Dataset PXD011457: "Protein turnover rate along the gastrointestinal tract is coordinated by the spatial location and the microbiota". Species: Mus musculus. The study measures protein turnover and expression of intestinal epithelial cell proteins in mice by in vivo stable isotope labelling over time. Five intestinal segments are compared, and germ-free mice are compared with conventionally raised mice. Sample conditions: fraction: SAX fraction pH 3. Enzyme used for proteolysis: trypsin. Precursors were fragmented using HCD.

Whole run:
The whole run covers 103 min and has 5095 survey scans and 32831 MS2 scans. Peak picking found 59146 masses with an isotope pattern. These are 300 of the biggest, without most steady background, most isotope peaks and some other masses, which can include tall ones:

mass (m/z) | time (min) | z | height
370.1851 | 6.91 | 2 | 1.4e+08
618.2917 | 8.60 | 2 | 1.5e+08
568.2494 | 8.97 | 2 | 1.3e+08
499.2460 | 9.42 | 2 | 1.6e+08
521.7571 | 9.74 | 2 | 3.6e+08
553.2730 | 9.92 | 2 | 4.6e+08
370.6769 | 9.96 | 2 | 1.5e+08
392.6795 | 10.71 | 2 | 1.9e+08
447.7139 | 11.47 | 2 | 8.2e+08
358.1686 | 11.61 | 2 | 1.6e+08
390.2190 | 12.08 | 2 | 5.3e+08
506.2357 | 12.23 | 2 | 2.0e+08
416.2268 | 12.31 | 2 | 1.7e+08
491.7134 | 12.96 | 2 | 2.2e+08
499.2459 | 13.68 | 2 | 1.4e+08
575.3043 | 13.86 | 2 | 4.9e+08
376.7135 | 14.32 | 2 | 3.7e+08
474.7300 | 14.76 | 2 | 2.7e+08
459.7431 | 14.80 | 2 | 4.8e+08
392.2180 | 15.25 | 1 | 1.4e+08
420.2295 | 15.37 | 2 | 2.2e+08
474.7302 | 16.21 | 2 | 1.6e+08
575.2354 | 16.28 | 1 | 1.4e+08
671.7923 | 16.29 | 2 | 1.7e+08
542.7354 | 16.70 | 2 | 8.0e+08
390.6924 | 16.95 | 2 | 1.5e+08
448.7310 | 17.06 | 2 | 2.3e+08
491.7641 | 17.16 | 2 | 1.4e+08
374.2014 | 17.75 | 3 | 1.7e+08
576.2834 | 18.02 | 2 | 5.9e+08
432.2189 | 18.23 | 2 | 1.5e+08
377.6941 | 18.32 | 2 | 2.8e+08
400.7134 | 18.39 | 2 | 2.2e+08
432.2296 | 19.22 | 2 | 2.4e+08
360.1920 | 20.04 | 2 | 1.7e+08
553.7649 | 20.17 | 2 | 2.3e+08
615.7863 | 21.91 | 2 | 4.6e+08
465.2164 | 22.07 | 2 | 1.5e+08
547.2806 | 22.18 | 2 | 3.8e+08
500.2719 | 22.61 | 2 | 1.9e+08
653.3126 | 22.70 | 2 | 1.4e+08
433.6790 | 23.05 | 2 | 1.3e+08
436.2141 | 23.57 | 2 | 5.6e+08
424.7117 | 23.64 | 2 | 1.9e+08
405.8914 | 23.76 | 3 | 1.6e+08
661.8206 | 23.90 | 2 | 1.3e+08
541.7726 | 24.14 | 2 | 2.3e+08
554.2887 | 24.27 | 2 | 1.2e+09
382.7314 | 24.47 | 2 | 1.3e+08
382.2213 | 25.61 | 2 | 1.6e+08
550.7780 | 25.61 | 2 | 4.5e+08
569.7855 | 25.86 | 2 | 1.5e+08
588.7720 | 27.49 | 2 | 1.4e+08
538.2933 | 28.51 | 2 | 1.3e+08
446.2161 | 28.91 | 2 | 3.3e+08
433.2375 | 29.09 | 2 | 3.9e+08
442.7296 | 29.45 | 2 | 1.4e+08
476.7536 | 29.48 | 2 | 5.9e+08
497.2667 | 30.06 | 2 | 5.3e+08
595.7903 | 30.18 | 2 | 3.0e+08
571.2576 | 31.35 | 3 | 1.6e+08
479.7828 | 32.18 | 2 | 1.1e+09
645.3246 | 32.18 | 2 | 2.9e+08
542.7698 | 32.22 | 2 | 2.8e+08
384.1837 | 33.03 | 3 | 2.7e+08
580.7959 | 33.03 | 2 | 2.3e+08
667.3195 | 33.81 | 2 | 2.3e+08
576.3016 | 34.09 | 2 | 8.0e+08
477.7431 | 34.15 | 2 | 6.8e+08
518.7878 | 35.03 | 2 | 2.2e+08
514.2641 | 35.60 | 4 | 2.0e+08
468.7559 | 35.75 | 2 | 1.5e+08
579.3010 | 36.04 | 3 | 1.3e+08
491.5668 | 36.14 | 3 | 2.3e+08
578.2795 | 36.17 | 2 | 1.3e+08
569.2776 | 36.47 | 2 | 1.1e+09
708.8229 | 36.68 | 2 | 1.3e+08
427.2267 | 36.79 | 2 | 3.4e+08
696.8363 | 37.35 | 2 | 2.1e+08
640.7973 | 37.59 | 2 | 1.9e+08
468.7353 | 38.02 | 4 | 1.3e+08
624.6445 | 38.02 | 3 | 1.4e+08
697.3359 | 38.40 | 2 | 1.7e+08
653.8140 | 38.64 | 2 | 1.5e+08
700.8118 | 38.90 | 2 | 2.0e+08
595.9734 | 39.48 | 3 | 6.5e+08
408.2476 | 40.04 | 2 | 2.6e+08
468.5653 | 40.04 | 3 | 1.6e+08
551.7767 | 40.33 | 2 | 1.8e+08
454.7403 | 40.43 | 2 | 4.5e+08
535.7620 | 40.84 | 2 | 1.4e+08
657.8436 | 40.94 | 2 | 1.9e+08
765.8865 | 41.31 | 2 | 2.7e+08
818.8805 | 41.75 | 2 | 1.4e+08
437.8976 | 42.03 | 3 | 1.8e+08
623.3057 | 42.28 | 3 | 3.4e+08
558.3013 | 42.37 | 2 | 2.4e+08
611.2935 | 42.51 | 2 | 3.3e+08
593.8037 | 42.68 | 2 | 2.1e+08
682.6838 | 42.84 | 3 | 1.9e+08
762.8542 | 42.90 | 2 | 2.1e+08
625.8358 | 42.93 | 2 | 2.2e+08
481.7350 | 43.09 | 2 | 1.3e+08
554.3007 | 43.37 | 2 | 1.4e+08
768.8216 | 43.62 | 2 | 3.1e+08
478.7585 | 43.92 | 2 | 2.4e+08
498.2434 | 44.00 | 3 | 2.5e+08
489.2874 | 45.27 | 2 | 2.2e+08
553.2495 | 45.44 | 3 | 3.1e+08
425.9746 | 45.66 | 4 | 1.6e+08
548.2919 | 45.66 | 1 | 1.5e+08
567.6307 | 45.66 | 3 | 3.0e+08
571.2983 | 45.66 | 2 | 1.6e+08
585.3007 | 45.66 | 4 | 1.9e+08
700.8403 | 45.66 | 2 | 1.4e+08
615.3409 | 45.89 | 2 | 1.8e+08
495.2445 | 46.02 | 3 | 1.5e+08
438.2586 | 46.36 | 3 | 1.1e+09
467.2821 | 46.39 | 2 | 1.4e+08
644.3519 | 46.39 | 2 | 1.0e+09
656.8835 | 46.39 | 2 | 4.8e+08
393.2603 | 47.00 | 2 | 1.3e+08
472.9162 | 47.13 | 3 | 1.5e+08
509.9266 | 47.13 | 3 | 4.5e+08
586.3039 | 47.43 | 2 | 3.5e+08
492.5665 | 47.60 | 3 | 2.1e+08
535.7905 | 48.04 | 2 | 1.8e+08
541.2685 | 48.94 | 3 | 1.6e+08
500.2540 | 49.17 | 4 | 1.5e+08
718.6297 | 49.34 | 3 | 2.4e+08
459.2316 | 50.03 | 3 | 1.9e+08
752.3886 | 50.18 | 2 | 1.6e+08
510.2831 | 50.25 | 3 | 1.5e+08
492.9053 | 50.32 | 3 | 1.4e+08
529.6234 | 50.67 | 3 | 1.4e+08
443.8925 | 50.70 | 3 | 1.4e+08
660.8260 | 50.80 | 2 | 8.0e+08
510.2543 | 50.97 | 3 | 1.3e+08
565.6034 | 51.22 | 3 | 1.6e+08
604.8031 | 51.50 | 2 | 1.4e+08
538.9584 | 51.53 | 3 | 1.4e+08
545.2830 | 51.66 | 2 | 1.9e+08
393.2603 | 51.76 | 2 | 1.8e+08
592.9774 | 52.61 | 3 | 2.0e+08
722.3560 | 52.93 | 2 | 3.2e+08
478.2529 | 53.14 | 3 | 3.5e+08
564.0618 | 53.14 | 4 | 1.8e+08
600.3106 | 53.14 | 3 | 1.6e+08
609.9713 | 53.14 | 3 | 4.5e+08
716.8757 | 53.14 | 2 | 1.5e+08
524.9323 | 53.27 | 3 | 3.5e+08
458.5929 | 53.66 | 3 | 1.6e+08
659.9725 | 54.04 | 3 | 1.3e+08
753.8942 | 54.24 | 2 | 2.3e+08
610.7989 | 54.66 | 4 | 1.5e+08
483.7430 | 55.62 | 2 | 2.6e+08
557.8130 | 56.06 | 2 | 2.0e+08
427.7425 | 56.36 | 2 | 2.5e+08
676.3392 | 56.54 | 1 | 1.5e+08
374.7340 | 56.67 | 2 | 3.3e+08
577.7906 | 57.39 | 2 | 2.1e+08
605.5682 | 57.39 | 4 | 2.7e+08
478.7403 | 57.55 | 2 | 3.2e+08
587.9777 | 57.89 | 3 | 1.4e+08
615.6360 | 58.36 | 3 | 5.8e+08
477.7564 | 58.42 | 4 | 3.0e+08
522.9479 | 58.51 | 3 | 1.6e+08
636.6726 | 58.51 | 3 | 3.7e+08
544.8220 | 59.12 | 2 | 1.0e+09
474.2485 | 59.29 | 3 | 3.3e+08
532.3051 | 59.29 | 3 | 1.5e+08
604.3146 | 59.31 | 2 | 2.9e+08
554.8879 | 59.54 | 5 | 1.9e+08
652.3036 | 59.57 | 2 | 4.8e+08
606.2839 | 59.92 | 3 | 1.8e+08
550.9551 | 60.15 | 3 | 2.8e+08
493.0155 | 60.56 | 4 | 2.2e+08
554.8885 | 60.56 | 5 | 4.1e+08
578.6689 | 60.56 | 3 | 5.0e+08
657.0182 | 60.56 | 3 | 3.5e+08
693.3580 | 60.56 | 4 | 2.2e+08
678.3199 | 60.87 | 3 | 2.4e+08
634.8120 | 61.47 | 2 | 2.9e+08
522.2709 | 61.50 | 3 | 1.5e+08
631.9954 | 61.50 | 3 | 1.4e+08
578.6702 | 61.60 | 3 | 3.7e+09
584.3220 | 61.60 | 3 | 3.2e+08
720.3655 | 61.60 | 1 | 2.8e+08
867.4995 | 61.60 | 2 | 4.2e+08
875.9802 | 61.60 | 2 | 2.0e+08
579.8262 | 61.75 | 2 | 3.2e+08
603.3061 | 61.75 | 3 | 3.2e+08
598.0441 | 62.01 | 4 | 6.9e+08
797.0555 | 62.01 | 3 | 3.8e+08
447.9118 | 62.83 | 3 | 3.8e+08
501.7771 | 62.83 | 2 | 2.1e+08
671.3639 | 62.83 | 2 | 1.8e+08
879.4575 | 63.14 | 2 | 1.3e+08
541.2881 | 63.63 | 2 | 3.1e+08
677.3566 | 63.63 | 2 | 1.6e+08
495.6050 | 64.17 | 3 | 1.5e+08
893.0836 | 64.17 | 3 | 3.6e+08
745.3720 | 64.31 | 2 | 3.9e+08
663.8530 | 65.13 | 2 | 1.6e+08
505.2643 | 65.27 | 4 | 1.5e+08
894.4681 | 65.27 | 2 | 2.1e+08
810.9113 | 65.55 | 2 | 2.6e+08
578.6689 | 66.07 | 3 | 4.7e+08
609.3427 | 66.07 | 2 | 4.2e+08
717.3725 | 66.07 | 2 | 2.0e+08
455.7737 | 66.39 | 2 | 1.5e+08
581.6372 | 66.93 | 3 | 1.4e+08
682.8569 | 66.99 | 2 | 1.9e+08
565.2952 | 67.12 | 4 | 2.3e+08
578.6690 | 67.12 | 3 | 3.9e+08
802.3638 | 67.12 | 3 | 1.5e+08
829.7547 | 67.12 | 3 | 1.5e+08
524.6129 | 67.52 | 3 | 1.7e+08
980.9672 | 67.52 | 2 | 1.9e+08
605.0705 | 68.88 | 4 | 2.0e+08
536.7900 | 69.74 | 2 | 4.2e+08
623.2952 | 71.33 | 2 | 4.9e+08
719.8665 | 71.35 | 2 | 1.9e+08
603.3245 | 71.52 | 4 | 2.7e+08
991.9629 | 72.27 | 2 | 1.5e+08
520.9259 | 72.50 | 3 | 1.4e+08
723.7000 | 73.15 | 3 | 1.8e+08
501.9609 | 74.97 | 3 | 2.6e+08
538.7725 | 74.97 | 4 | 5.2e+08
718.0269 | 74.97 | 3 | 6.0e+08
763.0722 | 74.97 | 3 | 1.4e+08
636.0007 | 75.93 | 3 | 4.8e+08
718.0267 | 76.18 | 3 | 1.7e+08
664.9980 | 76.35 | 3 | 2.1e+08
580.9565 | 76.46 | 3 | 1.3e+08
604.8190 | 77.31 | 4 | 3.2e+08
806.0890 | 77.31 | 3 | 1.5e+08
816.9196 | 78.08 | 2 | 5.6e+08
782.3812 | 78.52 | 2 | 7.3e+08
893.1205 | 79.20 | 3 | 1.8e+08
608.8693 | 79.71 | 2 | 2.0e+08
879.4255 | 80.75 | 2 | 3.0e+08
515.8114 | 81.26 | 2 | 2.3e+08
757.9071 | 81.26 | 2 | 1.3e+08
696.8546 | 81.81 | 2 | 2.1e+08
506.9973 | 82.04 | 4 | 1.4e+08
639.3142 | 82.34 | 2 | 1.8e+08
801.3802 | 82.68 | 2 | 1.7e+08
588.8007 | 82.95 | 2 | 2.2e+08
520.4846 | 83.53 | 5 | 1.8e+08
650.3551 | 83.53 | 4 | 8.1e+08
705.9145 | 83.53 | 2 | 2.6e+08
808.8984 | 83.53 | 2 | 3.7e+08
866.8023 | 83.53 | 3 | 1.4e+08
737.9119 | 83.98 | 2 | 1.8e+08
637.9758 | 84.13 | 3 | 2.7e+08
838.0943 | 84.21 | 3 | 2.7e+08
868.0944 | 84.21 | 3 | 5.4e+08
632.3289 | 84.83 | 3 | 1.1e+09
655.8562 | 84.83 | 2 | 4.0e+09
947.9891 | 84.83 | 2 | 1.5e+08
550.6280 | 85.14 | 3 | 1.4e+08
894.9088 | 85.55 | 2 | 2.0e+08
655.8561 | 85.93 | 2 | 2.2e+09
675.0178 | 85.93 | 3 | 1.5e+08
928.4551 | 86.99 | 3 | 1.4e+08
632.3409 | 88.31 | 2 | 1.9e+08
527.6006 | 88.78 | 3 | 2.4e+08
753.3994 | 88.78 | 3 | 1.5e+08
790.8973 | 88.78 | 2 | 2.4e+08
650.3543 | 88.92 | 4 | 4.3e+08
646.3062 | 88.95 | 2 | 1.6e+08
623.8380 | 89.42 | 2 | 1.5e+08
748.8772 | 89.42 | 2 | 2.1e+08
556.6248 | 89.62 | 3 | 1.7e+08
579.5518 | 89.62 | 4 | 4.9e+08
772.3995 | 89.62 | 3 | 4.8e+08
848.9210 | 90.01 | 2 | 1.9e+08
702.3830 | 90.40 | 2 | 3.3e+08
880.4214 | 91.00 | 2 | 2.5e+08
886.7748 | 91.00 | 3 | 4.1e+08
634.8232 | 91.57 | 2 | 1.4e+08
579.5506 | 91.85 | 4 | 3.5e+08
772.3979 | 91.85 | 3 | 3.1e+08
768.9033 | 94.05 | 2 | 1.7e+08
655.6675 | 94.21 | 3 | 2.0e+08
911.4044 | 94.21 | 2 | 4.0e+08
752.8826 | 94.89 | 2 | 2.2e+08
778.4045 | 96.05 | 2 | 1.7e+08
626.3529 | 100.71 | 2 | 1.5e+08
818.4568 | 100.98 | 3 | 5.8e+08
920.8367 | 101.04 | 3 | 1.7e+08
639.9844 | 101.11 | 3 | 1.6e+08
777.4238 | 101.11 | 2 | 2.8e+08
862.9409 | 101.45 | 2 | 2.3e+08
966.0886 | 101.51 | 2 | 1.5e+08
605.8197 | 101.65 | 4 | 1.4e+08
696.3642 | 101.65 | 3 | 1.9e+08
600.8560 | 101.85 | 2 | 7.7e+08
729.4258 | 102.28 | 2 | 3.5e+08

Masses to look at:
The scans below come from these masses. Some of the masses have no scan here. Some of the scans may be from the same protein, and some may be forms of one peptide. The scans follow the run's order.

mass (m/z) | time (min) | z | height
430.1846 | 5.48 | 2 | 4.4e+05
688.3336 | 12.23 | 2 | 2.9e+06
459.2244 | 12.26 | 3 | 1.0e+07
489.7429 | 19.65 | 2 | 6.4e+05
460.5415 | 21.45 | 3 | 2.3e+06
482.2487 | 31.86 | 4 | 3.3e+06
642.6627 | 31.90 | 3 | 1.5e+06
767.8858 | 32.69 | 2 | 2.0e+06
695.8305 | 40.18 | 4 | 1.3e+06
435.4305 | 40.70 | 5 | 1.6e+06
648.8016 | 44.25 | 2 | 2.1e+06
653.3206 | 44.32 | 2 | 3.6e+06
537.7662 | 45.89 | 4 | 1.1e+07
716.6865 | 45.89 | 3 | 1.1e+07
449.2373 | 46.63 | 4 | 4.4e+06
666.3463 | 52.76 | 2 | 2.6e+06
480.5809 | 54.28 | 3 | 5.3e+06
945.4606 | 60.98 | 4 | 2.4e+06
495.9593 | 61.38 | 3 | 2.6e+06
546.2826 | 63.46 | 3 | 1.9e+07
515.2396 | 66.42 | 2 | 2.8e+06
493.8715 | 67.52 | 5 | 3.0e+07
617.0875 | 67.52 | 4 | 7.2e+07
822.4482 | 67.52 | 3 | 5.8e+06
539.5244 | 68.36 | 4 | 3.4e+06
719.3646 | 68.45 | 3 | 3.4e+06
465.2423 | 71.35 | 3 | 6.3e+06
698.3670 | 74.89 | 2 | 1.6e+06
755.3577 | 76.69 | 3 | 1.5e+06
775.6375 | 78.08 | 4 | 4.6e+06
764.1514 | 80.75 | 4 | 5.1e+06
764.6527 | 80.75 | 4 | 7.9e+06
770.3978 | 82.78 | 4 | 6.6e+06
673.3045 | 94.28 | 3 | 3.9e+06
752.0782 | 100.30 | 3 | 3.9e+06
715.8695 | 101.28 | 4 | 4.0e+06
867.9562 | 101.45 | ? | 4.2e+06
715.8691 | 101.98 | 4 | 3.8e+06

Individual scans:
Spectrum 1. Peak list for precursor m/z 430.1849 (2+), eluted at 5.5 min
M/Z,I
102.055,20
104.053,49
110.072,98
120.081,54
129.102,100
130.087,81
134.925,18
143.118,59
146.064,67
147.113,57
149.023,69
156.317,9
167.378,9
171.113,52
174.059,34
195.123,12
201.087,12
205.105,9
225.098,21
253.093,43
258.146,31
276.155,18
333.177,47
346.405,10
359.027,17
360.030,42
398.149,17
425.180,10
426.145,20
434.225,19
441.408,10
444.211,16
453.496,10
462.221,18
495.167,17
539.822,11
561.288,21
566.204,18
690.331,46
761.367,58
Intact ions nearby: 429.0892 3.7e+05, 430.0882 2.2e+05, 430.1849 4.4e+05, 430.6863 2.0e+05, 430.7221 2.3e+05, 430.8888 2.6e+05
Candidates, best first:
#1 [+42.0106]-MDHSAEK: secure, 98%
From: Organic solute transporter subunit beta (Slc51b, Q80WK2)
What each peak is:
129.102: y1-H2O
110.072: imm. H
130.087: y1-NH3
146.064: a1
147.113: y1
104.053: imm. M
174.059: b1
258.146: y2-H2O
426.145: b3
102.055: imm. E
434.225: y4
566.204: b5-H2O
276.155: y2
495.167: b4-H2O
398.149: a3
425.180: internal HSAE
Further peaks fit a co-eluting peptide: VAEVEGEK/2 at m/z 430.72, with b2 171.113, y3 333.177, y4 462.221, y5 561.288, y6 690.331, y7 761.367

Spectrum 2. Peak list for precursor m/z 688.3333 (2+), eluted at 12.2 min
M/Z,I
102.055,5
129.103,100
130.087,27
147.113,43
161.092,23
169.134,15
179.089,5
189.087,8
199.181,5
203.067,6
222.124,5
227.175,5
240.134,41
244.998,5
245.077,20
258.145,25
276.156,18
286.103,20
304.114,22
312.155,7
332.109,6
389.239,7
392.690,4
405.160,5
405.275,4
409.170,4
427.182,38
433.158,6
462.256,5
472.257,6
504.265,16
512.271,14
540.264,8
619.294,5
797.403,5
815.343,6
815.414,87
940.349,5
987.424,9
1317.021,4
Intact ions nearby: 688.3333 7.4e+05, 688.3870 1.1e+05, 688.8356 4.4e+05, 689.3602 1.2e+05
Candidates, best first:
#1 TSDEKPVDDIEK: secure, 99%
From: Large ribosomal subunit protein uL1m (Mrpl1, Q99N96)
What each peak is:
129.103: y1-H2O
815.414: y7
147.113: y1
427.182: internal PVDD
130.087: y1-NH3
258.145: y2-H2O
161.092: a2
304.114: b3
245.077: internal DE
286.103: b3-H2O
276.156: y2
504.265: y4
987.424: b9
540.264: internal PVDDI
189.087: b2
389.239: y3
312.155: internal PVD
433.158: b4
203.067: internal SD
472.257: y8++
332.109: internal SDE
619.294: y5
102.055: imm. E
405.160: a4
797.403: y7-H2O

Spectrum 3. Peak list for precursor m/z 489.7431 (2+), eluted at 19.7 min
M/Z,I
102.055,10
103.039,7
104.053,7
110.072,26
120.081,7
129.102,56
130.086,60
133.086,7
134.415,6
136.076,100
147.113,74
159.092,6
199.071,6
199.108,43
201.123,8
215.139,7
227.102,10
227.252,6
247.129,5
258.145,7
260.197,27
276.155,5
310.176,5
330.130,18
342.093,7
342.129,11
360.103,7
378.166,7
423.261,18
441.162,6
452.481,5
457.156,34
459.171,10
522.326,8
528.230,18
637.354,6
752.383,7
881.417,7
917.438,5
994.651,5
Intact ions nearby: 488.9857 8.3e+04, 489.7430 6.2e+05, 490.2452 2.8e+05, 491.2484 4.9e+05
Candidates, best first:
#1 PEDDVYLK: secure, 99%
From: Large ribosomal subunit protein uL1m (Mrpl1, Q99N96)
What each peak is:
136.076: imm. Y
147.113: y1
130.086: y1-NH3
129.102: y1-H2O
199.108: a2
457.156: b4
260.197: y2
330.130: internal DDV
423.261: y3
342.129: b3
102.055: imm. E
459.171: internal EDDV
227.102: b2
522.326: y4
342.093: internal EDD-H2O
360.103: internal EDD
752.383: y6
378.166: internal DVY
881.417: y7
637.354: y5
310.176: y5-H2O++

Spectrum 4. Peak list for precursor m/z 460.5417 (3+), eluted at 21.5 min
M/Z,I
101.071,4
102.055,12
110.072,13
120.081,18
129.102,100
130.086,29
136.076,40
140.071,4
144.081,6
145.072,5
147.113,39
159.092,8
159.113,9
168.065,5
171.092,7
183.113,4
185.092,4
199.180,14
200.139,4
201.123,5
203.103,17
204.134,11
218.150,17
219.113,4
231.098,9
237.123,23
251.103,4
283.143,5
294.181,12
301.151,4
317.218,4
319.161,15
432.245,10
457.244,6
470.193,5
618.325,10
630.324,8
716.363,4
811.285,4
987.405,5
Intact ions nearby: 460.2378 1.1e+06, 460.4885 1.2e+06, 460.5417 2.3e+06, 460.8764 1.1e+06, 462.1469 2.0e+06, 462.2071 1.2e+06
Candidates, best first:
#1 TYKDEGNDYFK: probable, 90%
From: Tetratricopeptide repeat protein 4 (Ttc4, Q8R3H9)
What each peak is:
129.102: y1-H2O
136.076: imm. Y
147.113: y1
130.086: y1-NH3
237.123: a2
120.081: imm. F
102.055: imm. E
294.181: y2
457.244: y3
987.405: y8

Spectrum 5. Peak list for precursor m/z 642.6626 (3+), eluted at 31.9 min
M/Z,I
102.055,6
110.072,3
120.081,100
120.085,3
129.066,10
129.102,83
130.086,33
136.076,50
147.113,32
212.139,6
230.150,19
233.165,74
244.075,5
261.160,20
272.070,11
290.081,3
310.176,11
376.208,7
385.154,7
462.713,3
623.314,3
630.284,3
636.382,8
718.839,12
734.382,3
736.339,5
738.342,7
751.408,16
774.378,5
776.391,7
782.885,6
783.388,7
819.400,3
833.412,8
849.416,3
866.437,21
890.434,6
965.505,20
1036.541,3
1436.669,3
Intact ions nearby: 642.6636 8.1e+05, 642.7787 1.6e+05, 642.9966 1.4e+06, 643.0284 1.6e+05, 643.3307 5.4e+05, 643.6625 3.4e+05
Candidates, best first:
#1 FLTKGDNNAVDDRGLYK: secure, 99%
From: Signal peptidase complex catalytic subunit SEC11A (Sec11a, Q9R0P6)
What each peak is:
120.081: imm. F
129.102: y1-H2O
233.165: a2
136.076: imm. Y
130.086: y1-NH3
147.113: y1
866.437: y7
965.505: y8
261.160: b2
230.150: internal TK
751.408: y6
718.839: y13++
310.176: y2
636.382: y5
833.412: y15++
376.208: y6++
783.388: y14++ iso1
776.391: b7
782.885: y14++
212.139: internal TK-H2O
890.434: b8
774.378: y14-NH3++
1036.541: y9
849.416: y7-NH3
1436.669: y13
734.382: y6-NH3

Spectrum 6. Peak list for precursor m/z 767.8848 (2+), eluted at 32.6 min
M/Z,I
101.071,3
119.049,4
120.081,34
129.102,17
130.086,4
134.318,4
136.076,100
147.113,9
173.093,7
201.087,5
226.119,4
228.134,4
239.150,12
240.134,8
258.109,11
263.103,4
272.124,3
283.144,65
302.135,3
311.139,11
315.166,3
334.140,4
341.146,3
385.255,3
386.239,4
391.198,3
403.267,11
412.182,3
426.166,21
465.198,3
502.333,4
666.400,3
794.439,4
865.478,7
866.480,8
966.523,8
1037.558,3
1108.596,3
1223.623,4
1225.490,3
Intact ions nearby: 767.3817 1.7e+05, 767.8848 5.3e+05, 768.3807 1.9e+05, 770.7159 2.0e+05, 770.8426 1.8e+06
Candidates, best first: none found

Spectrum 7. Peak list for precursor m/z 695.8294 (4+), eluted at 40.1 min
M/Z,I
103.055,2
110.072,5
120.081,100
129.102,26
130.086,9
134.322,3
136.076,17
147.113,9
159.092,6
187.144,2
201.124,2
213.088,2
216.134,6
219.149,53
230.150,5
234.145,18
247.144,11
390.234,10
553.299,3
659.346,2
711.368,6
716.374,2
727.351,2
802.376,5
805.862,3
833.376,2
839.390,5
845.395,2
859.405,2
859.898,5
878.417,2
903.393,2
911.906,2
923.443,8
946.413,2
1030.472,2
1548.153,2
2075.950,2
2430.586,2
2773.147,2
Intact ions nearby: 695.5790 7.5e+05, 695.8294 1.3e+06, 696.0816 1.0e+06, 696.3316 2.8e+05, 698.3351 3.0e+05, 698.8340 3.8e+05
Candidates, best first: no peptide assigned

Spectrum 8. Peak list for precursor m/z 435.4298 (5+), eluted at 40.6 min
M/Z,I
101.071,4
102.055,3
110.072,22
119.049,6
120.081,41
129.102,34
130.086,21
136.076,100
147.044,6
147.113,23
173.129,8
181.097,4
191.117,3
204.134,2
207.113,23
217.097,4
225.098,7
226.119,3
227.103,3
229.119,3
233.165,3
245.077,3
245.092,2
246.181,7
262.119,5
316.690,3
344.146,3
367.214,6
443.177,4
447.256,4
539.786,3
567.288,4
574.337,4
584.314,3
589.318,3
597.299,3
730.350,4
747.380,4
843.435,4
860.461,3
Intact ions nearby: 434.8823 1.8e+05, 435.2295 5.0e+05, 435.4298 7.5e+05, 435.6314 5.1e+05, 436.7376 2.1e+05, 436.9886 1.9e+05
Candidates, best first:
#1 AYQDRLAYLHSHKDEVVK picked at isotope +1: probable, 90%
From: Ras GTPase-activating-like protein IQGAP1 (Iqgap1, Q9JKF1)
What each peak is:
136.076: imm. Y
129.102: y1-H2O
207.113: a2
147.113: y1
110.072: imm. H
130.086: y1-NH3
173.129: y3++
225.098: internal HS
246.181: y2
730.350: b6-NH3
747.380: b6
217.097: b2-H2O
101.071: imm. Q
245.077: internal DE
539.786: y9++
102.055: imm. E
589.318: y5
229.119: internal EV
344.146: internal DEV

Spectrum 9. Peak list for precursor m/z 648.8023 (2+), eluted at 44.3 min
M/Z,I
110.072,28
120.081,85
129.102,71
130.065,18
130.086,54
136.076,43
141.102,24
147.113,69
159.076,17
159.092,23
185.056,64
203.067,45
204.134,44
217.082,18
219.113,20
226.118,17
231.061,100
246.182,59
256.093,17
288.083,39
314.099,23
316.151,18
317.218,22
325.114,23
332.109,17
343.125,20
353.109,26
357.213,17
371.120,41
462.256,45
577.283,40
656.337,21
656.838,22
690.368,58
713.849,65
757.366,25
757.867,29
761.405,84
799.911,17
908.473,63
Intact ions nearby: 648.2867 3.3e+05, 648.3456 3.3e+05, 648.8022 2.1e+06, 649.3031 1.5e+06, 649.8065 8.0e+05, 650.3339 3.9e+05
Candidates, best first:
#1 DDGTFALDSEVK: secure, 99%
From: DEP domain-containing mTOR-interacting protein (Deptor, Q570Y9)
What each peak is:
231.061: b2
120.081: imm. F
761.405: y7
129.102: y1-H2O
147.113: y1
908.473: y8
246.182: y2
690.368: y6
130.086: y1-NH3
203.067: a2
462.256: y4
371.120: b4-H2O
577.283: y5
288.083: b3
314.099: internal DSE-H2O
219.113: internal FA
316.151: internal LDS
217.082: internal SE
159.076: internal GT
332.109: internal DSE
357.213: y3-H2O

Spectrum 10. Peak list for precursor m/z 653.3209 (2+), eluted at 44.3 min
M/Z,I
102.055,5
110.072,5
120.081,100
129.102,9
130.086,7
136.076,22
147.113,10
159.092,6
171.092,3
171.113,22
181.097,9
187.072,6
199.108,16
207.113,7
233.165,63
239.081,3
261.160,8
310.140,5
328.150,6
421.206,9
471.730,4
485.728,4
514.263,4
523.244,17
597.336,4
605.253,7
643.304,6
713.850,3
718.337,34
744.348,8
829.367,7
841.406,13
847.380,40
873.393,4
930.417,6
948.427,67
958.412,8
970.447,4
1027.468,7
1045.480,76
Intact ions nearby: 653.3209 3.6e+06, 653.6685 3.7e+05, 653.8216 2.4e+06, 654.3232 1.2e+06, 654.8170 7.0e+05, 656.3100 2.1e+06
Candidates, best first:
#1 FLPTELREDEG: secure, 99%
From: Talin 2 (Tln2, A0A1L1SQ51)
What each peak is:
120.081: imm. F
1045.480: y9
948.427: y8
233.165: a2
847.380: y7
718.337: y6
171.113: internal PT-CO
523.244: y9++
199.108: internal PT
181.097: internal PT-H2O
261.160: b2
605.253: y5
1027.468: y9-H2O
829.367: y7-H2O
930.417: y8-H2O
187.072: y2-H2O
328.150: internal PTE
102.055: imm. E
310.140: internal PTE-H2O
514.263: internal LRED
597.336: internal PTELR

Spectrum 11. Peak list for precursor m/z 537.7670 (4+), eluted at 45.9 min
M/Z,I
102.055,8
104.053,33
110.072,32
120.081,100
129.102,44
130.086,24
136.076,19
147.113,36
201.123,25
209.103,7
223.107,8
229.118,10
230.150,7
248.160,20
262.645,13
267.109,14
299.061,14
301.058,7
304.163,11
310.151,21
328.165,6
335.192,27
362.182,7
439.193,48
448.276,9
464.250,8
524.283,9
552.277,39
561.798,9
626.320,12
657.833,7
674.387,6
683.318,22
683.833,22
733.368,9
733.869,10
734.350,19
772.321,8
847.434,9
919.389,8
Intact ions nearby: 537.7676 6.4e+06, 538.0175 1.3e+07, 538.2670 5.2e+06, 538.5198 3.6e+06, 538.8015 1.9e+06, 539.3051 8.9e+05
Candidates, best first:
#1 TAHEIMVDEERQNFLSTK: secure, 99%
From: Large ribosomal subunit protein uL1m (Mrpl1, Q99N96)
What each peak is:
120.081: imm. F
439.193: b4
129.102: y1-H2O
552.277: b5
147.113: y1
104.053: imm. M
110.072: imm. H
335.192: y3
201.123: internal LS
130.086: y1-NH3
683.833: y11++
683.318: b6
310.151: b3
248.160: y2
267.109: internal HE
626.320: y10++
733.869: y12++ iso1
448.276: y4
733.368: y12++
524.283: a5
561.798: y9++
102.055: imm. E
230.150: y2-H2O
209.103: internal AH

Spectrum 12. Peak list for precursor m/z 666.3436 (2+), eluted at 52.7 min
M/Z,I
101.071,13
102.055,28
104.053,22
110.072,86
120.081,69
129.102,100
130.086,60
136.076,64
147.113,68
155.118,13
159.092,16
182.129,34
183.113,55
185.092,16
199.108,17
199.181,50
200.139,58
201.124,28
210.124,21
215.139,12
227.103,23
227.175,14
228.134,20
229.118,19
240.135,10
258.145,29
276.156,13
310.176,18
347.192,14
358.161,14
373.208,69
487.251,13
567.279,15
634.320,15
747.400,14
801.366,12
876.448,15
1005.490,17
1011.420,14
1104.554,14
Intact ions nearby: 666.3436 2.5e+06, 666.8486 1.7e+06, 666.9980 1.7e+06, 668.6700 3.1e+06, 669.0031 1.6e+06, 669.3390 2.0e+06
Candidates, best first:
#1 QVVEEIFNPEK: secure, 99%
From: Sec1 family domain-containing protein 2 (Scfd2, Q8BTY8)
What each peak is:
129.102: y1-H2O
120.081: imm. F
373.208: y3
147.113: y1
130.086: y1-NH3
200.139: a2
258.145: y2-H2O
201.124: internal VE-CO
102.055: imm. E
227.103: internal PE
210.124: b2-H2O
228.134: b2
229.118: internal VE
310.176: b3-NH3
199.108: internal PE-CO
1005.490: y8
567.279: b5-H2O
634.320: y5
876.448: y7
1104.554: y9
747.400: y6
358.161: internal VEE
101.071: a1
276.156: y2
487.251: y4

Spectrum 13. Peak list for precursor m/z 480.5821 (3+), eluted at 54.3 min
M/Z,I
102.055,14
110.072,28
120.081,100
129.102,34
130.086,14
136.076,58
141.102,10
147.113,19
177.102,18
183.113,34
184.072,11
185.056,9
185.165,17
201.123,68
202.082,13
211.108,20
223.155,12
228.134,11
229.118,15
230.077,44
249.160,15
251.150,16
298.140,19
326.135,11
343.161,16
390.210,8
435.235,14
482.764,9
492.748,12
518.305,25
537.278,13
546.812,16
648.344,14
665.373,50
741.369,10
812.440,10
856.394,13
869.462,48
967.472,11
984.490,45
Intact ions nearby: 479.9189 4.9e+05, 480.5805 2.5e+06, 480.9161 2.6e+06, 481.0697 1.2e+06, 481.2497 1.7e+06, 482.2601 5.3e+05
Candidates, best first:
#1 LNDIDGFFTRNK: secure, 99%
From: Sulfhydryl oxidase 1 (Qsox1, Q8BND5)
What each peak is:
120.081: imm. F
201.123: internal DI-CO
665.373: y5
869.462: y7
984.490: y8
230.077: internal ND
129.102: y1-H2O
518.305: y4
211.108: b2-NH3
147.113: y1
343.161: b3
229.118: internal DI
435.235: y7++
130.086: y1-NH3
648.344: y5-NH3
202.082: internal ND-CO
492.748: y8++
326.135: b3-NH3
228.134: b2
967.472: y8-NH3
812.440: y6

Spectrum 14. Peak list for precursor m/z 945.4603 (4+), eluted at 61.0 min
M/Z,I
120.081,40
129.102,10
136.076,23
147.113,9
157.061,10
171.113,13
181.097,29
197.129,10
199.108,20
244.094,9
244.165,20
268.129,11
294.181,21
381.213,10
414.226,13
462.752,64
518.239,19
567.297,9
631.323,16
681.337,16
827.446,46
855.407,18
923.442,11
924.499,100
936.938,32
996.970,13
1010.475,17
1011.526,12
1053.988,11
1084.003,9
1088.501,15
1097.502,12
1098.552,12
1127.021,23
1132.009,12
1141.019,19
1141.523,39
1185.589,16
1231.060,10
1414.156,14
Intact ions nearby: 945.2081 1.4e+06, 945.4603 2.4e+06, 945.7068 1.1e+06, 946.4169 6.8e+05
Candidates, best first:
#1 IVSAVRRSSMSSC[+57.0215]GSSGYFSSSPTLSSSPPVLC[+57.0215]NPK picked at isotope +2: probable, 90%
From: DEP domain-containing mTOR-interacting protein (Deptor, Q570Y9)
What each peak is:
924.499: y8
462.752: y8++
827.446: y7
120.081: imm. F
1141.523: b22++ iso1
936.938: b18++
181.097: internal PT-H2O
136.076: imm. Y
294.181: internal PPV
244.165: y2
199.108: internal PT
518.239: y4
1141.019: b22++
855.407: b17++
1010.475: b19++
631.323: y5
681.337: internal PPVLC[+57.0215]N
1185.589: y11
1088.501: b21-H2O++
171.113: internal AV
414.226: y7++
1011.526: y9
1132.009: b22-H2O++
1098.552: y10
1097.502: b21++
1053.988: b20++
197.129: internal PV
381.213: internal SPPV
129.102: y1-H2O
1231.060: b24-H2O++
147.113: y1
567.297: internal PPVLC[+57.0215]

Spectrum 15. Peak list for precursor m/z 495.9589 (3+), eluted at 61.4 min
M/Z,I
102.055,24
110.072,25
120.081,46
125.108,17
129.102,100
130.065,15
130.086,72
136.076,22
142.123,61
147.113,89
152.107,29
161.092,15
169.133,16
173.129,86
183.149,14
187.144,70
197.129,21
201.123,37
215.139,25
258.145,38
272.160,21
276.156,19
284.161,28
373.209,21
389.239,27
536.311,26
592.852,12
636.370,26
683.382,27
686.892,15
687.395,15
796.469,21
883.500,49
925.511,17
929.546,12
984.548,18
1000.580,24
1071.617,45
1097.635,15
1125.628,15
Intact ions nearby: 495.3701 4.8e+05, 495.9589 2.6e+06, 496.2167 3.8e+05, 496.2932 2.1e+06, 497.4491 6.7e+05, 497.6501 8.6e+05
Candidates, best first:
#1 LTSLAALRVGDLEK: secure, 99%
From: Unconventional myosin-Va (Myo5c, E9Q1F5)
What each peak is:
129.102: y1-H2O
147.113: y1
173.129: internal SL-CO
130.086: y1-NH3
187.144: a2
1071.617: y10
258.145: y2-H2O
201.123: internal SL
284.161: b3-H2O
389.239: y3
636.370: y12++
536.311: y10++
215.139: b2
102.055: imm. E
1000.580: y9
197.129: b2-H2O
373.209: internal TSLA
272.160: internal SLA
276.156: y2
687.395: y13++ iso1
1097.635: b11
686.892: y13++
929.546: y8
592.852: y11++

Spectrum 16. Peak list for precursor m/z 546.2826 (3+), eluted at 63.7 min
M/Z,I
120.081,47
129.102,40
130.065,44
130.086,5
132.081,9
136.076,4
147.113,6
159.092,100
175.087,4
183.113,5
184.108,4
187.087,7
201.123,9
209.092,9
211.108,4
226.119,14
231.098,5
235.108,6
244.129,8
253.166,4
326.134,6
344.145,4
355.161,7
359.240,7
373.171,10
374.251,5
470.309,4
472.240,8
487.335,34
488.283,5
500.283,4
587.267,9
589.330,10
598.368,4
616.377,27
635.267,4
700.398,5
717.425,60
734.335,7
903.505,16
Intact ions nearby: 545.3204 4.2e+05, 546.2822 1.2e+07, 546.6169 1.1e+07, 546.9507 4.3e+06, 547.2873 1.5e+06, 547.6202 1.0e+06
Candidates, best first:
#1 DKEVDFWTELRAK: secure, 99%
From: Liver carboxylesterase 1 (Ces1, Q8VCC2)
What each peak is:
159.092: imm. W
717.425: y6
120.081: imm. F
129.102: y1-H2O
487.335: y4
616.377: y5
903.505: y7
226.119: b2-H2O
373.171: b3
587.267: b5
201.123: y2-NH3
244.129: b2
472.240: b4
187.087: b3++
734.335: b6
355.161: b3-H2O
326.134: internal EVD-H2O
147.113: y1
130.086: y1-NH3
374.251: y3
231.098: internal TE
700.398: y6-NH3
598.368: y5-H2O
500.283: internal TELR
470.309: y4-NH3
344.145: internal EVD

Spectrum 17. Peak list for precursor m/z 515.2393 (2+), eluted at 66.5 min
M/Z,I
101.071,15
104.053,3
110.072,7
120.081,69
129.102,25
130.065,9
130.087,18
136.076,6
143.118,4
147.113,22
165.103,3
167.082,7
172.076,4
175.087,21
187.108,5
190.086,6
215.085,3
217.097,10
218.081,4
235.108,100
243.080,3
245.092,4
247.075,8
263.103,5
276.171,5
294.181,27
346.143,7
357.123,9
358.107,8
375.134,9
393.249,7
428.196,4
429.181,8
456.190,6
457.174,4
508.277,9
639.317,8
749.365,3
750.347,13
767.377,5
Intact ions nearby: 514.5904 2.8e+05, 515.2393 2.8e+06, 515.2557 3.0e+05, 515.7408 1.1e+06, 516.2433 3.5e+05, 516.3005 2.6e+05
Candidates, best first:
#1 DFQMDVFK: secure, 99%
From: Unconventional myosin-Va (Myo5c, E9Q1F5)
What each peak is:
235.108: a2
120.081: imm. F
294.181: y2
129.102: y1-H2O
147.113: y1
130.087: y1-NH3
101.071: imm. Q
750.347: y6-NH3
375.134: internal QMD
508.277: y4
247.075: internal MD
639.317: y5
393.249: y3
346.143: internal MDV
767.377: y6
276.171: y2-H2O
263.103: b2
245.092: b2-H2O
104.053: imm. M
749.365: y6-H2O

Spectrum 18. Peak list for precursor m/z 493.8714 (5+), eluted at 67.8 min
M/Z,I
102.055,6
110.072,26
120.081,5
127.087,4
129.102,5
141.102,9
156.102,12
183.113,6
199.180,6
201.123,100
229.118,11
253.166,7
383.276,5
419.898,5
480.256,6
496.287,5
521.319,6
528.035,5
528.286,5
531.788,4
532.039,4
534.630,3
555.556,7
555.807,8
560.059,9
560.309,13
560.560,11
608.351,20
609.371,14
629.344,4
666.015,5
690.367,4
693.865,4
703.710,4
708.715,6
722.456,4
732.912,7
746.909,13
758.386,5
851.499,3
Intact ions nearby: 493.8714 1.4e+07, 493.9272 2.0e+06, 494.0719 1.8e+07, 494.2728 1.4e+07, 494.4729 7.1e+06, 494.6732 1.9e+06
Candidates, best first:
#1 DILLRPELEELRNEHSARFK: probable, 90%
From: NADH-cytochrome b5 reductase 3 (Cyb5r3, Q9DCN2)
What each peak is:
201.123: a2
110.072: imm. H
608.351: y5
229.118: b2
708.715: y17+++
102.055: imm. E
521.319: y4
129.102: y1-H2O
758.386: y12++
120.081: imm. F
383.276: internal LLR
419.898: y10+++
496.287: internal LRPE
693.865: y11++
629.344: y10++

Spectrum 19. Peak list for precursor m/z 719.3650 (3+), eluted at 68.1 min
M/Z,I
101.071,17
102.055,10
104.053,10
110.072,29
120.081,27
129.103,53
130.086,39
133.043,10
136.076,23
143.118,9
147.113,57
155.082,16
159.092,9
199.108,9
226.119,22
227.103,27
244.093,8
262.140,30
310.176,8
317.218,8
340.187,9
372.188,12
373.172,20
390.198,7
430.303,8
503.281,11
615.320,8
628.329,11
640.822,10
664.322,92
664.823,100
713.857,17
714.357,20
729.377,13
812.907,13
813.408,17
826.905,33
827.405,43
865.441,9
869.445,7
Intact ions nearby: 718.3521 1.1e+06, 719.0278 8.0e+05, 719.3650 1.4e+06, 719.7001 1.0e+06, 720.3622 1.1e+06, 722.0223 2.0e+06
Candidates, best first:
#1 FRRFFQVAC[+57.0215]DVPELQDK picked at isotope +1: probable, 90%
From: Ras GTPase-activating-like protein IQGAP1 (Iqgap1, Q9JKF1)
What each peak is:
664.823: b10++ iso1
664.322: b10++
147.113: y1
129.103: y1-H2O
827.405: b13++ iso1
130.086: y1-NH3
826.905: b13++
262.140: y2
120.081: imm. F
227.103: internal PE
373.172: y3-NH3
714.357: b11++ iso1
713.857: b11++
101.071: imm. Q
729.377: y6
372.188: y3-H2O
503.281: y4
102.055: imm. E
133.043: imm. C(cam)
340.187: internal PEL
865.441: b6-NH3
199.108: internal PE-CO
244.093: internal QD
390.198: y3

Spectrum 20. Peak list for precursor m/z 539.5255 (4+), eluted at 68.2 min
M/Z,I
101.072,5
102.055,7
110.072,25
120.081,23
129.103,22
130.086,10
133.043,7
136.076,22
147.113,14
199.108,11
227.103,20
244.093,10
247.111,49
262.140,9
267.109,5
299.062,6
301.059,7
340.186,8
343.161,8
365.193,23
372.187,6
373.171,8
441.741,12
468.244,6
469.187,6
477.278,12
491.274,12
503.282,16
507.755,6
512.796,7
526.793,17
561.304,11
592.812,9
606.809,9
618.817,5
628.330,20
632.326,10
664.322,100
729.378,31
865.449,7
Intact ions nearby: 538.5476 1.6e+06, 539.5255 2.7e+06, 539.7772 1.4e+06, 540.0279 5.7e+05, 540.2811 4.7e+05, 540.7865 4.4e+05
Candidates, best first:
#1 FRRFFQVAC[+57.0215]DVPELQDK: secure, 99%
From: Ras GTPase-activating-like protein IQGAP1 (Iqgap1, Q9JKF1)
What each peak is:
664.322: b10++
729.378: y6
120.081: imm. F
365.193: y6++
129.103: y1-H2O
227.103: internal PE
526.793: b8++
503.282: y4
147.113: y1
491.274: b7++
441.741: b6++
199.108: internal PE-CO
632.326: y5
244.093: internal QD
130.086: y1-NH3
262.140: y2
606.809: b9++
373.171: y3-NH3
340.186: internal PEL
133.043: imm. C(cam)
865.449: b6-NH3
102.055: imm. E
372.187: y3-H2O
468.244: internal PELQ
101.072: imm. Q

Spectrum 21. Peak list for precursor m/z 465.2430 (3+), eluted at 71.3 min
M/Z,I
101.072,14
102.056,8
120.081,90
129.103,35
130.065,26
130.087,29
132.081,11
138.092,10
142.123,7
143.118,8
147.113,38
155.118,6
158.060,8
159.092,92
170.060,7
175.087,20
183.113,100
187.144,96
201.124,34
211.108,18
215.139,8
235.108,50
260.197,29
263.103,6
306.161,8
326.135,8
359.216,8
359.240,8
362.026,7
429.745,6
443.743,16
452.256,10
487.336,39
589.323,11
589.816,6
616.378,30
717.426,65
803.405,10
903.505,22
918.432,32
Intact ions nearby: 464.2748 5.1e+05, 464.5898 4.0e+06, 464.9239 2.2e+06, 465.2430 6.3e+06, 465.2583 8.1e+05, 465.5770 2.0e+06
Against scan 16, the neutral mass is about 243.12 Da lighter. The peaks in common include that scan's y1, y4, y5, y6 and y7.
Candidates, best first:
#1 EVDFWTELRAK: secure, 99%
From: Liver carboxylesterase 1 (Ces1, Q8VCC2)
What each peak is:
159.092: imm. W
120.081: imm. F
717.426: y6
235.108: internal DF-CO
487.336: y4
147.113: y1
129.103: y1-H2O
201.124: a2
616.378: y5
130.087: y1-NH3
903.505: y7
211.108: b2-H2O
443.743: y7-NH3++
452.256: y7++
326.135: b3-H2O
102.056: a1
359.216: y6++
263.103: internal DF

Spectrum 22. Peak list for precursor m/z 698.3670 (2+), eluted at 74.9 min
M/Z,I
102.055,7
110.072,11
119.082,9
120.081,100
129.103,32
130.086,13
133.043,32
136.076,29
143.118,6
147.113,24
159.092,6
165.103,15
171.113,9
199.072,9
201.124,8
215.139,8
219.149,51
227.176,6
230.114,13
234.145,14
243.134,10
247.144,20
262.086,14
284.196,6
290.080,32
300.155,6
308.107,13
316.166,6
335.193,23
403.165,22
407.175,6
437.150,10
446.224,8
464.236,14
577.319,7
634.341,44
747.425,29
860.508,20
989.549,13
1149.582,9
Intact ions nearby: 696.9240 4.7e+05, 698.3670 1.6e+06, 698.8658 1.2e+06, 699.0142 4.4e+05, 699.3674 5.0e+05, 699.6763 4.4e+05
Candidates, best first:
#1 VFC[+57.0215]ELLGLETSK: secure, 99%
From: Unconventional myosin-Va (Myo5c, E9Q1F5)
What each peak is:
120.081: imm. F
219.149: a2
634.341: y6
129.103: y1-H2O
290.080: internal C[+57.0215]E
133.043: imm. C(cam)
747.425: y7
147.113: y1
335.193: y3
403.165: internal C[+57.0215]EL
860.508: y8
247.144: b2
464.236: y4
234.145: y2
262.086: internal C[+57.0215]E-CO
308.107: internal FC[+57.0215]
989.549: y9
130.086: y1-NH3
437.150: internal FC[+57.0215]E
243.134: internal EL
1149.582: y10
171.113: internal LG
215.139: internal EL-CO
446.224: y4-H2O
577.319: y5
102.055: imm. E
143.118: internal LG-CO
300.155: internal GLE
284.196: internal LLG
407.175: b3
227.176: internal LL

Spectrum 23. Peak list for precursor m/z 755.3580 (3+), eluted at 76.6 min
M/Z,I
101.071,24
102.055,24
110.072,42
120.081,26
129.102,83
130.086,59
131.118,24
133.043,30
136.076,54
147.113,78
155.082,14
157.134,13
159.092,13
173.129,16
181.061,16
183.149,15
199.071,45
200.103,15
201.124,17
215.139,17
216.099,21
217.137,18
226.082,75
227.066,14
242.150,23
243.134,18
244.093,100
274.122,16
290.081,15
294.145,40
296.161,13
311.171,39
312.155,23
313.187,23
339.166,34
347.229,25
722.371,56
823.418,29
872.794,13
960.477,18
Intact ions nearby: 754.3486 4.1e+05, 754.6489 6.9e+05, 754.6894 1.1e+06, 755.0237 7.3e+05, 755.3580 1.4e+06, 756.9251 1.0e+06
Candidates, best first:
#1 ENIQALC[+57.0215]EC[+57.0215]ALHTPYDSLK picked at isotope +2: probable, 90%
From: Integrator complex subunit 7 (Ints7, Q7TQK1)
What each peak is:
244.093: b2
129.102: y1-H2O
147.113: y1
226.082: b2-H2O
130.086: y1-NH3
722.371: y6
136.076: imm. Y
110.072: imm. H
339.166: b3-H2O
133.043: imm. C(cam)
823.418: y7
347.229: y3
101.071: imm. Q
102.055: a1
313.187: internal IQA
242.150: internal IQ
216.099: a2
960.477: y8
201.124: internal SL
173.129: internal SL-CO
274.122: internal LC[+57.0215]
290.081: internal C[+57.0215]E
200.103: internal QA
227.066: b2-NH3

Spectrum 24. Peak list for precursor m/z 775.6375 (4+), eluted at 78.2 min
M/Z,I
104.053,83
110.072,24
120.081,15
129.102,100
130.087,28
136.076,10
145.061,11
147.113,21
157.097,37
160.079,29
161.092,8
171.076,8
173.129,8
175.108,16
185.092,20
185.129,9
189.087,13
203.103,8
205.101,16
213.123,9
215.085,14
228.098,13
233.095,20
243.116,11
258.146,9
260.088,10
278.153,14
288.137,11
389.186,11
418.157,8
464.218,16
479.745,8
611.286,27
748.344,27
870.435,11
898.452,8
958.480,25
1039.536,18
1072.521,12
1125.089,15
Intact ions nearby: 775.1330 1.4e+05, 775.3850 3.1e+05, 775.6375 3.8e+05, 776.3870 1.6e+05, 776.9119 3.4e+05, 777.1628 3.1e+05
Candidates, best first:
#1 GVMTTSGDTGLSVIRAHDVQNPLHFGEMK picked at isotope +2: probable, 90%
From: Nuclear pore membrane glycoprotein 210 (Nup210, Q9QY81)
What each peak is:
129.102: a2
104.053: imm. M
157.097: b2
130.087: y1-NH3
748.344: y6
611.286: y5
958.480: y8
110.072: imm. H
147.113: y1
185.092: internal TT-H2O
233.095: internal MT
1039.536: y18++
205.101: internal MT-CO
175.108: internal TT-CO
464.218: y4
120.081: imm. F
278.153: y2
215.085: internal MT-H2O
189.087: internal TS
1072.521: y9
288.137: b3
389.186: b4
145.061: internal SG
260.088: internal SGD
258.146: internal GLS
171.076: internal TS-H2O
203.103: internal TT
479.745: y8++
161.092: internal TS-CO

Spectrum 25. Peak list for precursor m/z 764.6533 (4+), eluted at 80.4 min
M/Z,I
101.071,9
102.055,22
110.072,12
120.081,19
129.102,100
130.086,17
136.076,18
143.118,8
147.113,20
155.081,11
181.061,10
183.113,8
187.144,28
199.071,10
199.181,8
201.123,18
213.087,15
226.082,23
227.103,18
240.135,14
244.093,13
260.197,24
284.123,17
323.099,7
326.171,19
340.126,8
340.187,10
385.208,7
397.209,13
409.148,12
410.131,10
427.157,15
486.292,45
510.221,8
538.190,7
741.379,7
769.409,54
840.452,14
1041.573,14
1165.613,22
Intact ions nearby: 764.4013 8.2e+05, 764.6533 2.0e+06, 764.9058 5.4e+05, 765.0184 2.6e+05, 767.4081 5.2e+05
Candidates, best first:
#1 ENNSQVFLRETLISEKPDLAPGEPELK picked at isotope +2: probable, 90%
From: Organic solute transporter subunit beta (Slc51b, Q80WK2)
What each peak is:
129.102: y1-H2O
769.409: y7
486.292: y4
260.197: y2
226.082: b2-H2O
1165.613: y11
102.055: a1
147.113: y1
120.081: imm. F
326.171: internal PDL
227.103: internal EP
201.123: internal IS
284.123: internal PGE
130.086: y1-NH3
213.087: internal PD
427.157: b4-H2O
840.452: y8
244.093: b2
397.209: internal PDLA
155.081: internal PG
340.187: internal PEL
101.071: imm. Q
340.126: b3-H2O
183.113: internal IS-H2O
510.221: internal PGEPE
385.208: y7++

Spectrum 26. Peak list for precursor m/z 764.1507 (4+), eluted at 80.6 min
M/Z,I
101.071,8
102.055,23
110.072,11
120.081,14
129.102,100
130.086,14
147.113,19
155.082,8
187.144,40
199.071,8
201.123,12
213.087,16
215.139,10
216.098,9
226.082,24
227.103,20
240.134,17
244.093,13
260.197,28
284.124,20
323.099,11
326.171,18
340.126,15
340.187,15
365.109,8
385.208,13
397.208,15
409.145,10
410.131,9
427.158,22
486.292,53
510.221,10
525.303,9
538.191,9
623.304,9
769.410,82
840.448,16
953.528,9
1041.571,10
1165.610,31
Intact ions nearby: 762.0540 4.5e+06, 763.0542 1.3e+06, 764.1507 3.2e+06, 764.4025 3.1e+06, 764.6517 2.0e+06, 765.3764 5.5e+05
Candidates, best first:
#1 ENNSQVFLRETLISEKPDLAPGEPELK: probable, 90%
From: Organic solute transporter subunit beta (Slc51b, Q80WK2)
What each peak is:
129.102: y1-H2O
769.410: y7
486.292: y4
187.144: internal TL-CO
1165.610: y11
260.197: y2
226.082: b2-H2O
102.055: a1
427.158: b4-H2O
227.103: internal EP
284.124: internal PGE
147.113: y1
326.171: internal PDL
840.448: y8
213.087: internal PD
397.208: internal PDLA
340.126: b3-H2O
340.187: internal PEL
120.081: imm. F
130.086: y1-NH3
244.093: b2
385.208: y7++
201.123: internal IS
510.221: internal PGEPE
215.139: internal TL
216.098: a2
953.528: y9
623.304: internal PGEPEL
101.071: imm. Q
155.082: internal PG

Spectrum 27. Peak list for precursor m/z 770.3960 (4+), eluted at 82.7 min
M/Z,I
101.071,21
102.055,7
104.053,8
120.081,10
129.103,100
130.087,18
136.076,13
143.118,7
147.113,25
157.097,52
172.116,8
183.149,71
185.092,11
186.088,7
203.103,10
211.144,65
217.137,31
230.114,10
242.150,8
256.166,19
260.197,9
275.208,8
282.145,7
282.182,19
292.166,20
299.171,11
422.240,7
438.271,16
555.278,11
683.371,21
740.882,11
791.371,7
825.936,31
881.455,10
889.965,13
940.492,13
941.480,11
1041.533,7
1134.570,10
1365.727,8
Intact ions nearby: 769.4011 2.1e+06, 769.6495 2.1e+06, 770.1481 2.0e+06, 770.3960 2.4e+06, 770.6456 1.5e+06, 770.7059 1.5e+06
Candidates, best first:
#1 GVVPLAGTDGETTTQGLDGLLERC[+57.0215]AQYKK picked at isotope +1: probable, 90%
From: Fructose-bisphosphate aldolase C (Aldoc, P05063)
What each peak is:
129.103: a2
183.149: internal PL-CO
211.144: internal PL
157.097: b2
825.936: y14++
147.113: y1
683.371: y11++
101.071: imm. Q
292.166: internal YK
256.166: b3
282.182: internal PLA
130.087: y1-NH3
438.271: y3
136.076: imm. Y
889.965: y15++
940.492: y16++
740.882: y12++
941.480: y26+++
299.171: internal QGL
185.092: internal TT-H2O
555.278: internal PLAGTD
881.455: y15-NH3++
203.103: internal TT
1134.570: y20++
230.114: internal TQ
242.150: internal LAG
275.208: y2
1365.727: y11
1041.533: y18++
102.055: imm. E
186.088: internal QG

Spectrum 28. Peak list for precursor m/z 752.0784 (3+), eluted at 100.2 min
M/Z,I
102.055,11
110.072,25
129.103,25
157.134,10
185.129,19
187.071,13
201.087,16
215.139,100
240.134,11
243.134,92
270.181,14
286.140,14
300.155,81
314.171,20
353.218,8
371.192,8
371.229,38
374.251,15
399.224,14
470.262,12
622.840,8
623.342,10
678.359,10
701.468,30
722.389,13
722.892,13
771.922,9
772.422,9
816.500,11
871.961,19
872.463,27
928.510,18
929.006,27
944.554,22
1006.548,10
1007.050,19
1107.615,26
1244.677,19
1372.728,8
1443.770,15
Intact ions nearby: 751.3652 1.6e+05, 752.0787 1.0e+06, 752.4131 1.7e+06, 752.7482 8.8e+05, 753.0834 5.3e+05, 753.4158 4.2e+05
Candidates, best first:
#1 LEGVLAEVAQHYQDTLIRAK: secure, 99%
From: Ras GTPase-activating-like protein IQGAP1 (Iqgap1, Q9JKF1)
What each peak is:
215.139: a2
243.134: b2
300.155: b3
371.229: a4
701.468: y6
929.006: y16++ iso1
872.463: y15++ iso1
1107.615: y9
129.103: y1-H2O
110.072: imm. H
944.554: y8
314.171: internal LAE
185.129: internal LA
1007.050: y18++ iso1
1244.677: y10
871.961: y15++
928.510: y16++
201.087: internal AE
1443.770: y12
374.251: y3
399.224: b4
286.140: internal EGV
270.181: internal GVL
722.892: y12++ iso1
187.071: internal EG
722.389: y12++
102.055: imm. E
816.500: y7
1006.548: y18++
623.342: y10++ iso1
678.359: y11-NH3++
157.134: internal LA-CO
772.422: y13++ iso1
771.922: y13++
622.840: y10++
1372.728: y11
371.192: internal AEVA

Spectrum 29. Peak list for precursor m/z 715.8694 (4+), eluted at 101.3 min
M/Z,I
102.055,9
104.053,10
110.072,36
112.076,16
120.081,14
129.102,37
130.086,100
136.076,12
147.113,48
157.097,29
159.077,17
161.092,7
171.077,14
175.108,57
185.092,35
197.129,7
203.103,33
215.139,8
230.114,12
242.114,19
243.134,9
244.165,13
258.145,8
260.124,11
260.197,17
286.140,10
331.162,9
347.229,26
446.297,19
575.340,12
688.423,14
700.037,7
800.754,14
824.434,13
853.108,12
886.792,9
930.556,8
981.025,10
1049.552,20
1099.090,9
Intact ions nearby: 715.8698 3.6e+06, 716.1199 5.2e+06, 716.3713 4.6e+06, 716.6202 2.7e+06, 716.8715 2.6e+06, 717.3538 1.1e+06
Candidates, best first:
#1 TTTSAAMVHC[+57.0215]LRQKTEDELLEVSLK: secure, 99%
From: Liver carboxylesterase 1 (Ces1, Q8VCC2)
What each peak is:
130.086: y1-NH3
175.108: a2
147.113: y1
129.102: y1-H2O
110.072: imm. H
185.092: b2-H2O
203.103: b2
347.229: y3
1049.552: y17++
446.297: y4
242.114: internal TSA-H2O
159.077: internal SA
260.197: y2
688.423: y6
230.114: internal SAA
575.340: y5
853.108: y22+++
260.124: internal TSA
981.025: y16++
286.140: b3-H2O
104.053: imm. M
102.055: imm. E
331.162: internal TSAA
243.134: internal EL
1099.090: y18++
886.792: y23+++
215.139: y4-NH3++
930.556: y8
700.037: y17+++

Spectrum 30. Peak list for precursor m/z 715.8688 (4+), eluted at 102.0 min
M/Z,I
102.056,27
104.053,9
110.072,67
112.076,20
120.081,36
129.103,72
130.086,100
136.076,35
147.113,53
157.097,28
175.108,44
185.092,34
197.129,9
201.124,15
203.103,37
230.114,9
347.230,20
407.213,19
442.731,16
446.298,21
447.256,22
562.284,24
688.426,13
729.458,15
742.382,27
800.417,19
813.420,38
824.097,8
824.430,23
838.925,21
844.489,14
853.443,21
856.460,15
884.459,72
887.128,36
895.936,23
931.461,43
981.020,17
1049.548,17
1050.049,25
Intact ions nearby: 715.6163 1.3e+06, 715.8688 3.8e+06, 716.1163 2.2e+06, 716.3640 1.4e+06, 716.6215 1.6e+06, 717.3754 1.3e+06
The same precursor as scan 29. The peaks in common include scan 29's b2, y1, y3, y4, y6, y16++ and y17++.
Candidates, best first:
#1 TTTSAAMVHC[+57.0215]LRQKTEDELLEVSLK: probable, 90%
From: Liver carboxylesterase 1 (Ces1, Q8VCC2)
What each peak is:
130.086: y1-NH3
129.103: y1-H2O
110.072: imm. H
147.113: y1
175.108: a2
203.103: b2
185.092: b2-H2O
102.056: imm. E
1050.049: y17++ iso1
824.430: y21+++ iso1
446.298: y4
347.230: y3
800.417: y20+++
1049.548: y17++
981.020: y16++
688.426: y6
104.053: imm. M
230.114: internal SAA
824.097: y21+++

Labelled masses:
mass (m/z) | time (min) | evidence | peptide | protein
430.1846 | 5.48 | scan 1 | [+42.0106]-MDHSAEK | Slc51b
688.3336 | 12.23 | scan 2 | TSDEKPVDDIEK | Mrpl1
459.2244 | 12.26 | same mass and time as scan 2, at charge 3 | TSDEKPVDDIEK | Mrpl1
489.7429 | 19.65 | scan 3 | PEDDVYLK | Mrpl1
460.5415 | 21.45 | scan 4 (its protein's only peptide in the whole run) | TYKDEGNDYFK | Ttc4 (rests on one peptide)
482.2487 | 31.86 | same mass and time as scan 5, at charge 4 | FLTKGDNNAVDDRGLYK | Sec11a
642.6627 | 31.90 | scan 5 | FLTKGDNNAVDDRGLYK | Sec11a
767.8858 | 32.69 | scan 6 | unassigned | -
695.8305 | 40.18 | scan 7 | unassigned | -
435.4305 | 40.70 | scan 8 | AYQDRLAYLHSHKDEVVK picked at isotope +1 | Iqgap1
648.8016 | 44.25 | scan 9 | DDGTFALDSEVK | Deptor
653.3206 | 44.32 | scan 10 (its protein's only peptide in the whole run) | FLPTELREDEG | Tln2 (rests on one peptide)
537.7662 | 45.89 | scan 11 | TAHEIMVDEERQNFLSTK | Mrpl1
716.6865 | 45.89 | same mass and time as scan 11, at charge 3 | TAHEIMVDEERQNFLSTK | Mrpl1
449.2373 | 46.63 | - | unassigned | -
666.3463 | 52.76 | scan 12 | QVVEEIFNPEK | Scfd2
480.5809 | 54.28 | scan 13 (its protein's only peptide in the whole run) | LNDIDGFFTRNK | Qsox1 (rests on one peptide)
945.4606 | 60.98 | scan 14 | IVSAVRRSSMSSC[+57.0215]GSSGYFSSSPTLSSSPPVLC[+57.0215]NPK picked at isotope +2 | Deptor
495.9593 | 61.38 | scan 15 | LTSLAALRVGDLEK | Myo5c
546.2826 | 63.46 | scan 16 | DKEVDFWTELRAK | Ces1
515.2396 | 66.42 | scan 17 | DFQMDVFK | Myo5c
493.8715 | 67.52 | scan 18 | DILLRPELEELRNEHSARFK | Cyb5r3
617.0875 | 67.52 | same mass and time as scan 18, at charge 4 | DILLRPELEELRNEHSARFK | Cyb5r3
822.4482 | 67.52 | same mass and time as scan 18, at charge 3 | DILLRPELEELRNEHSARFK | Cyb5r3
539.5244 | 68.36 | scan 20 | FRRFFQVAC[+57.0215]DVPELQDK | Iqgap1
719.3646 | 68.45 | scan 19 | FRRFFQVAC[+57.0215]DVPELQDK picked at isotope +1 | Iqgap1
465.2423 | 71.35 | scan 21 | EVDFWTELRAK | Ces1
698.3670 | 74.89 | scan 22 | VFC[+57.0215]ELLGLETSK | Myo5c
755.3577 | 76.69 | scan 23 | ENIQALC[+57.0215]EC[+57.0215]ALHTPYDSLK picked at isotope +2 | Ints7
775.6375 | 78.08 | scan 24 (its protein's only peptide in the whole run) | GVMTTSGDTGLSVIRAHDVQNPLHFGEMK picked at isotope +2 | Nup210 (rests on one peptide)
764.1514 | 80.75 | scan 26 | ENNSQVFLRETLISEKPDLAPGEPELK | Slc51b
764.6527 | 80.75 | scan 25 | ENNSQVFLRETLISEKPDLAPGEPELK picked at isotope +2 | Slc51b
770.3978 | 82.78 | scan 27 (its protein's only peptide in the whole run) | GVVPLAGTDGETTTQGLDGLLERC[+57.0215]AQYKK picked at isotope +1 | Aldoc (rests on one peptide)
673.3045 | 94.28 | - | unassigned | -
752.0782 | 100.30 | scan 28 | LEGVLAEVAQHYQDTLIRAK | Iqgap1
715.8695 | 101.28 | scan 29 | TTTSAAMVHC[+57.0215]LRQKTEDELLEVSLK | Ces1
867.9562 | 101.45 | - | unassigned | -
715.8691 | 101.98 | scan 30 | TTTSAAMVHC[+57.0215]LRQKTEDELLEVSLK | Ces1

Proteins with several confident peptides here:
- Scans 1, 25 and 26: 2 peptides of Organic solute transporter subunit beta (Slc51b, Q80WK2). These scans cover residues 1-7 and 85-111 of its 128 residues.
- Scans 2, 3 and 11: 3 peptides of Large ribosomal subunit protein uL1m (Mrpl1, Q99N96). These scans cover residues 65-76, 87-94 and 244-261 of its 336 residues.
- Scans 8, 19, 20 and 28: 3 peptides of Ras GTPase-activating-like protein IQGAP1 (Iqgap1, Q9JKF1). These scans cover residues 568-587, 794-811 and 1262-1278 of its 1657 residues.
- Scans 9 and 14: 2 peptides of DEP domain-containing mTOR-interacting protein (Deptor, Q570Y9). These scans cover residues 120-131 and 272-307 of its 409 residues.
- Scans 15, 17 and 22: 3 peptides of Unconventional myosin-Va (Myo5c, E9Q1F5). These scans cover residues 318-325, 357-368 and 912-925 of its 1742 residues.
- Scans 16, 21, 29 and 30: 3 peptides of Liver carboxylesterase 1 (Ces1, Q8VCC2). These scans cover residues 275-299 and 539-551 of its 565 residues.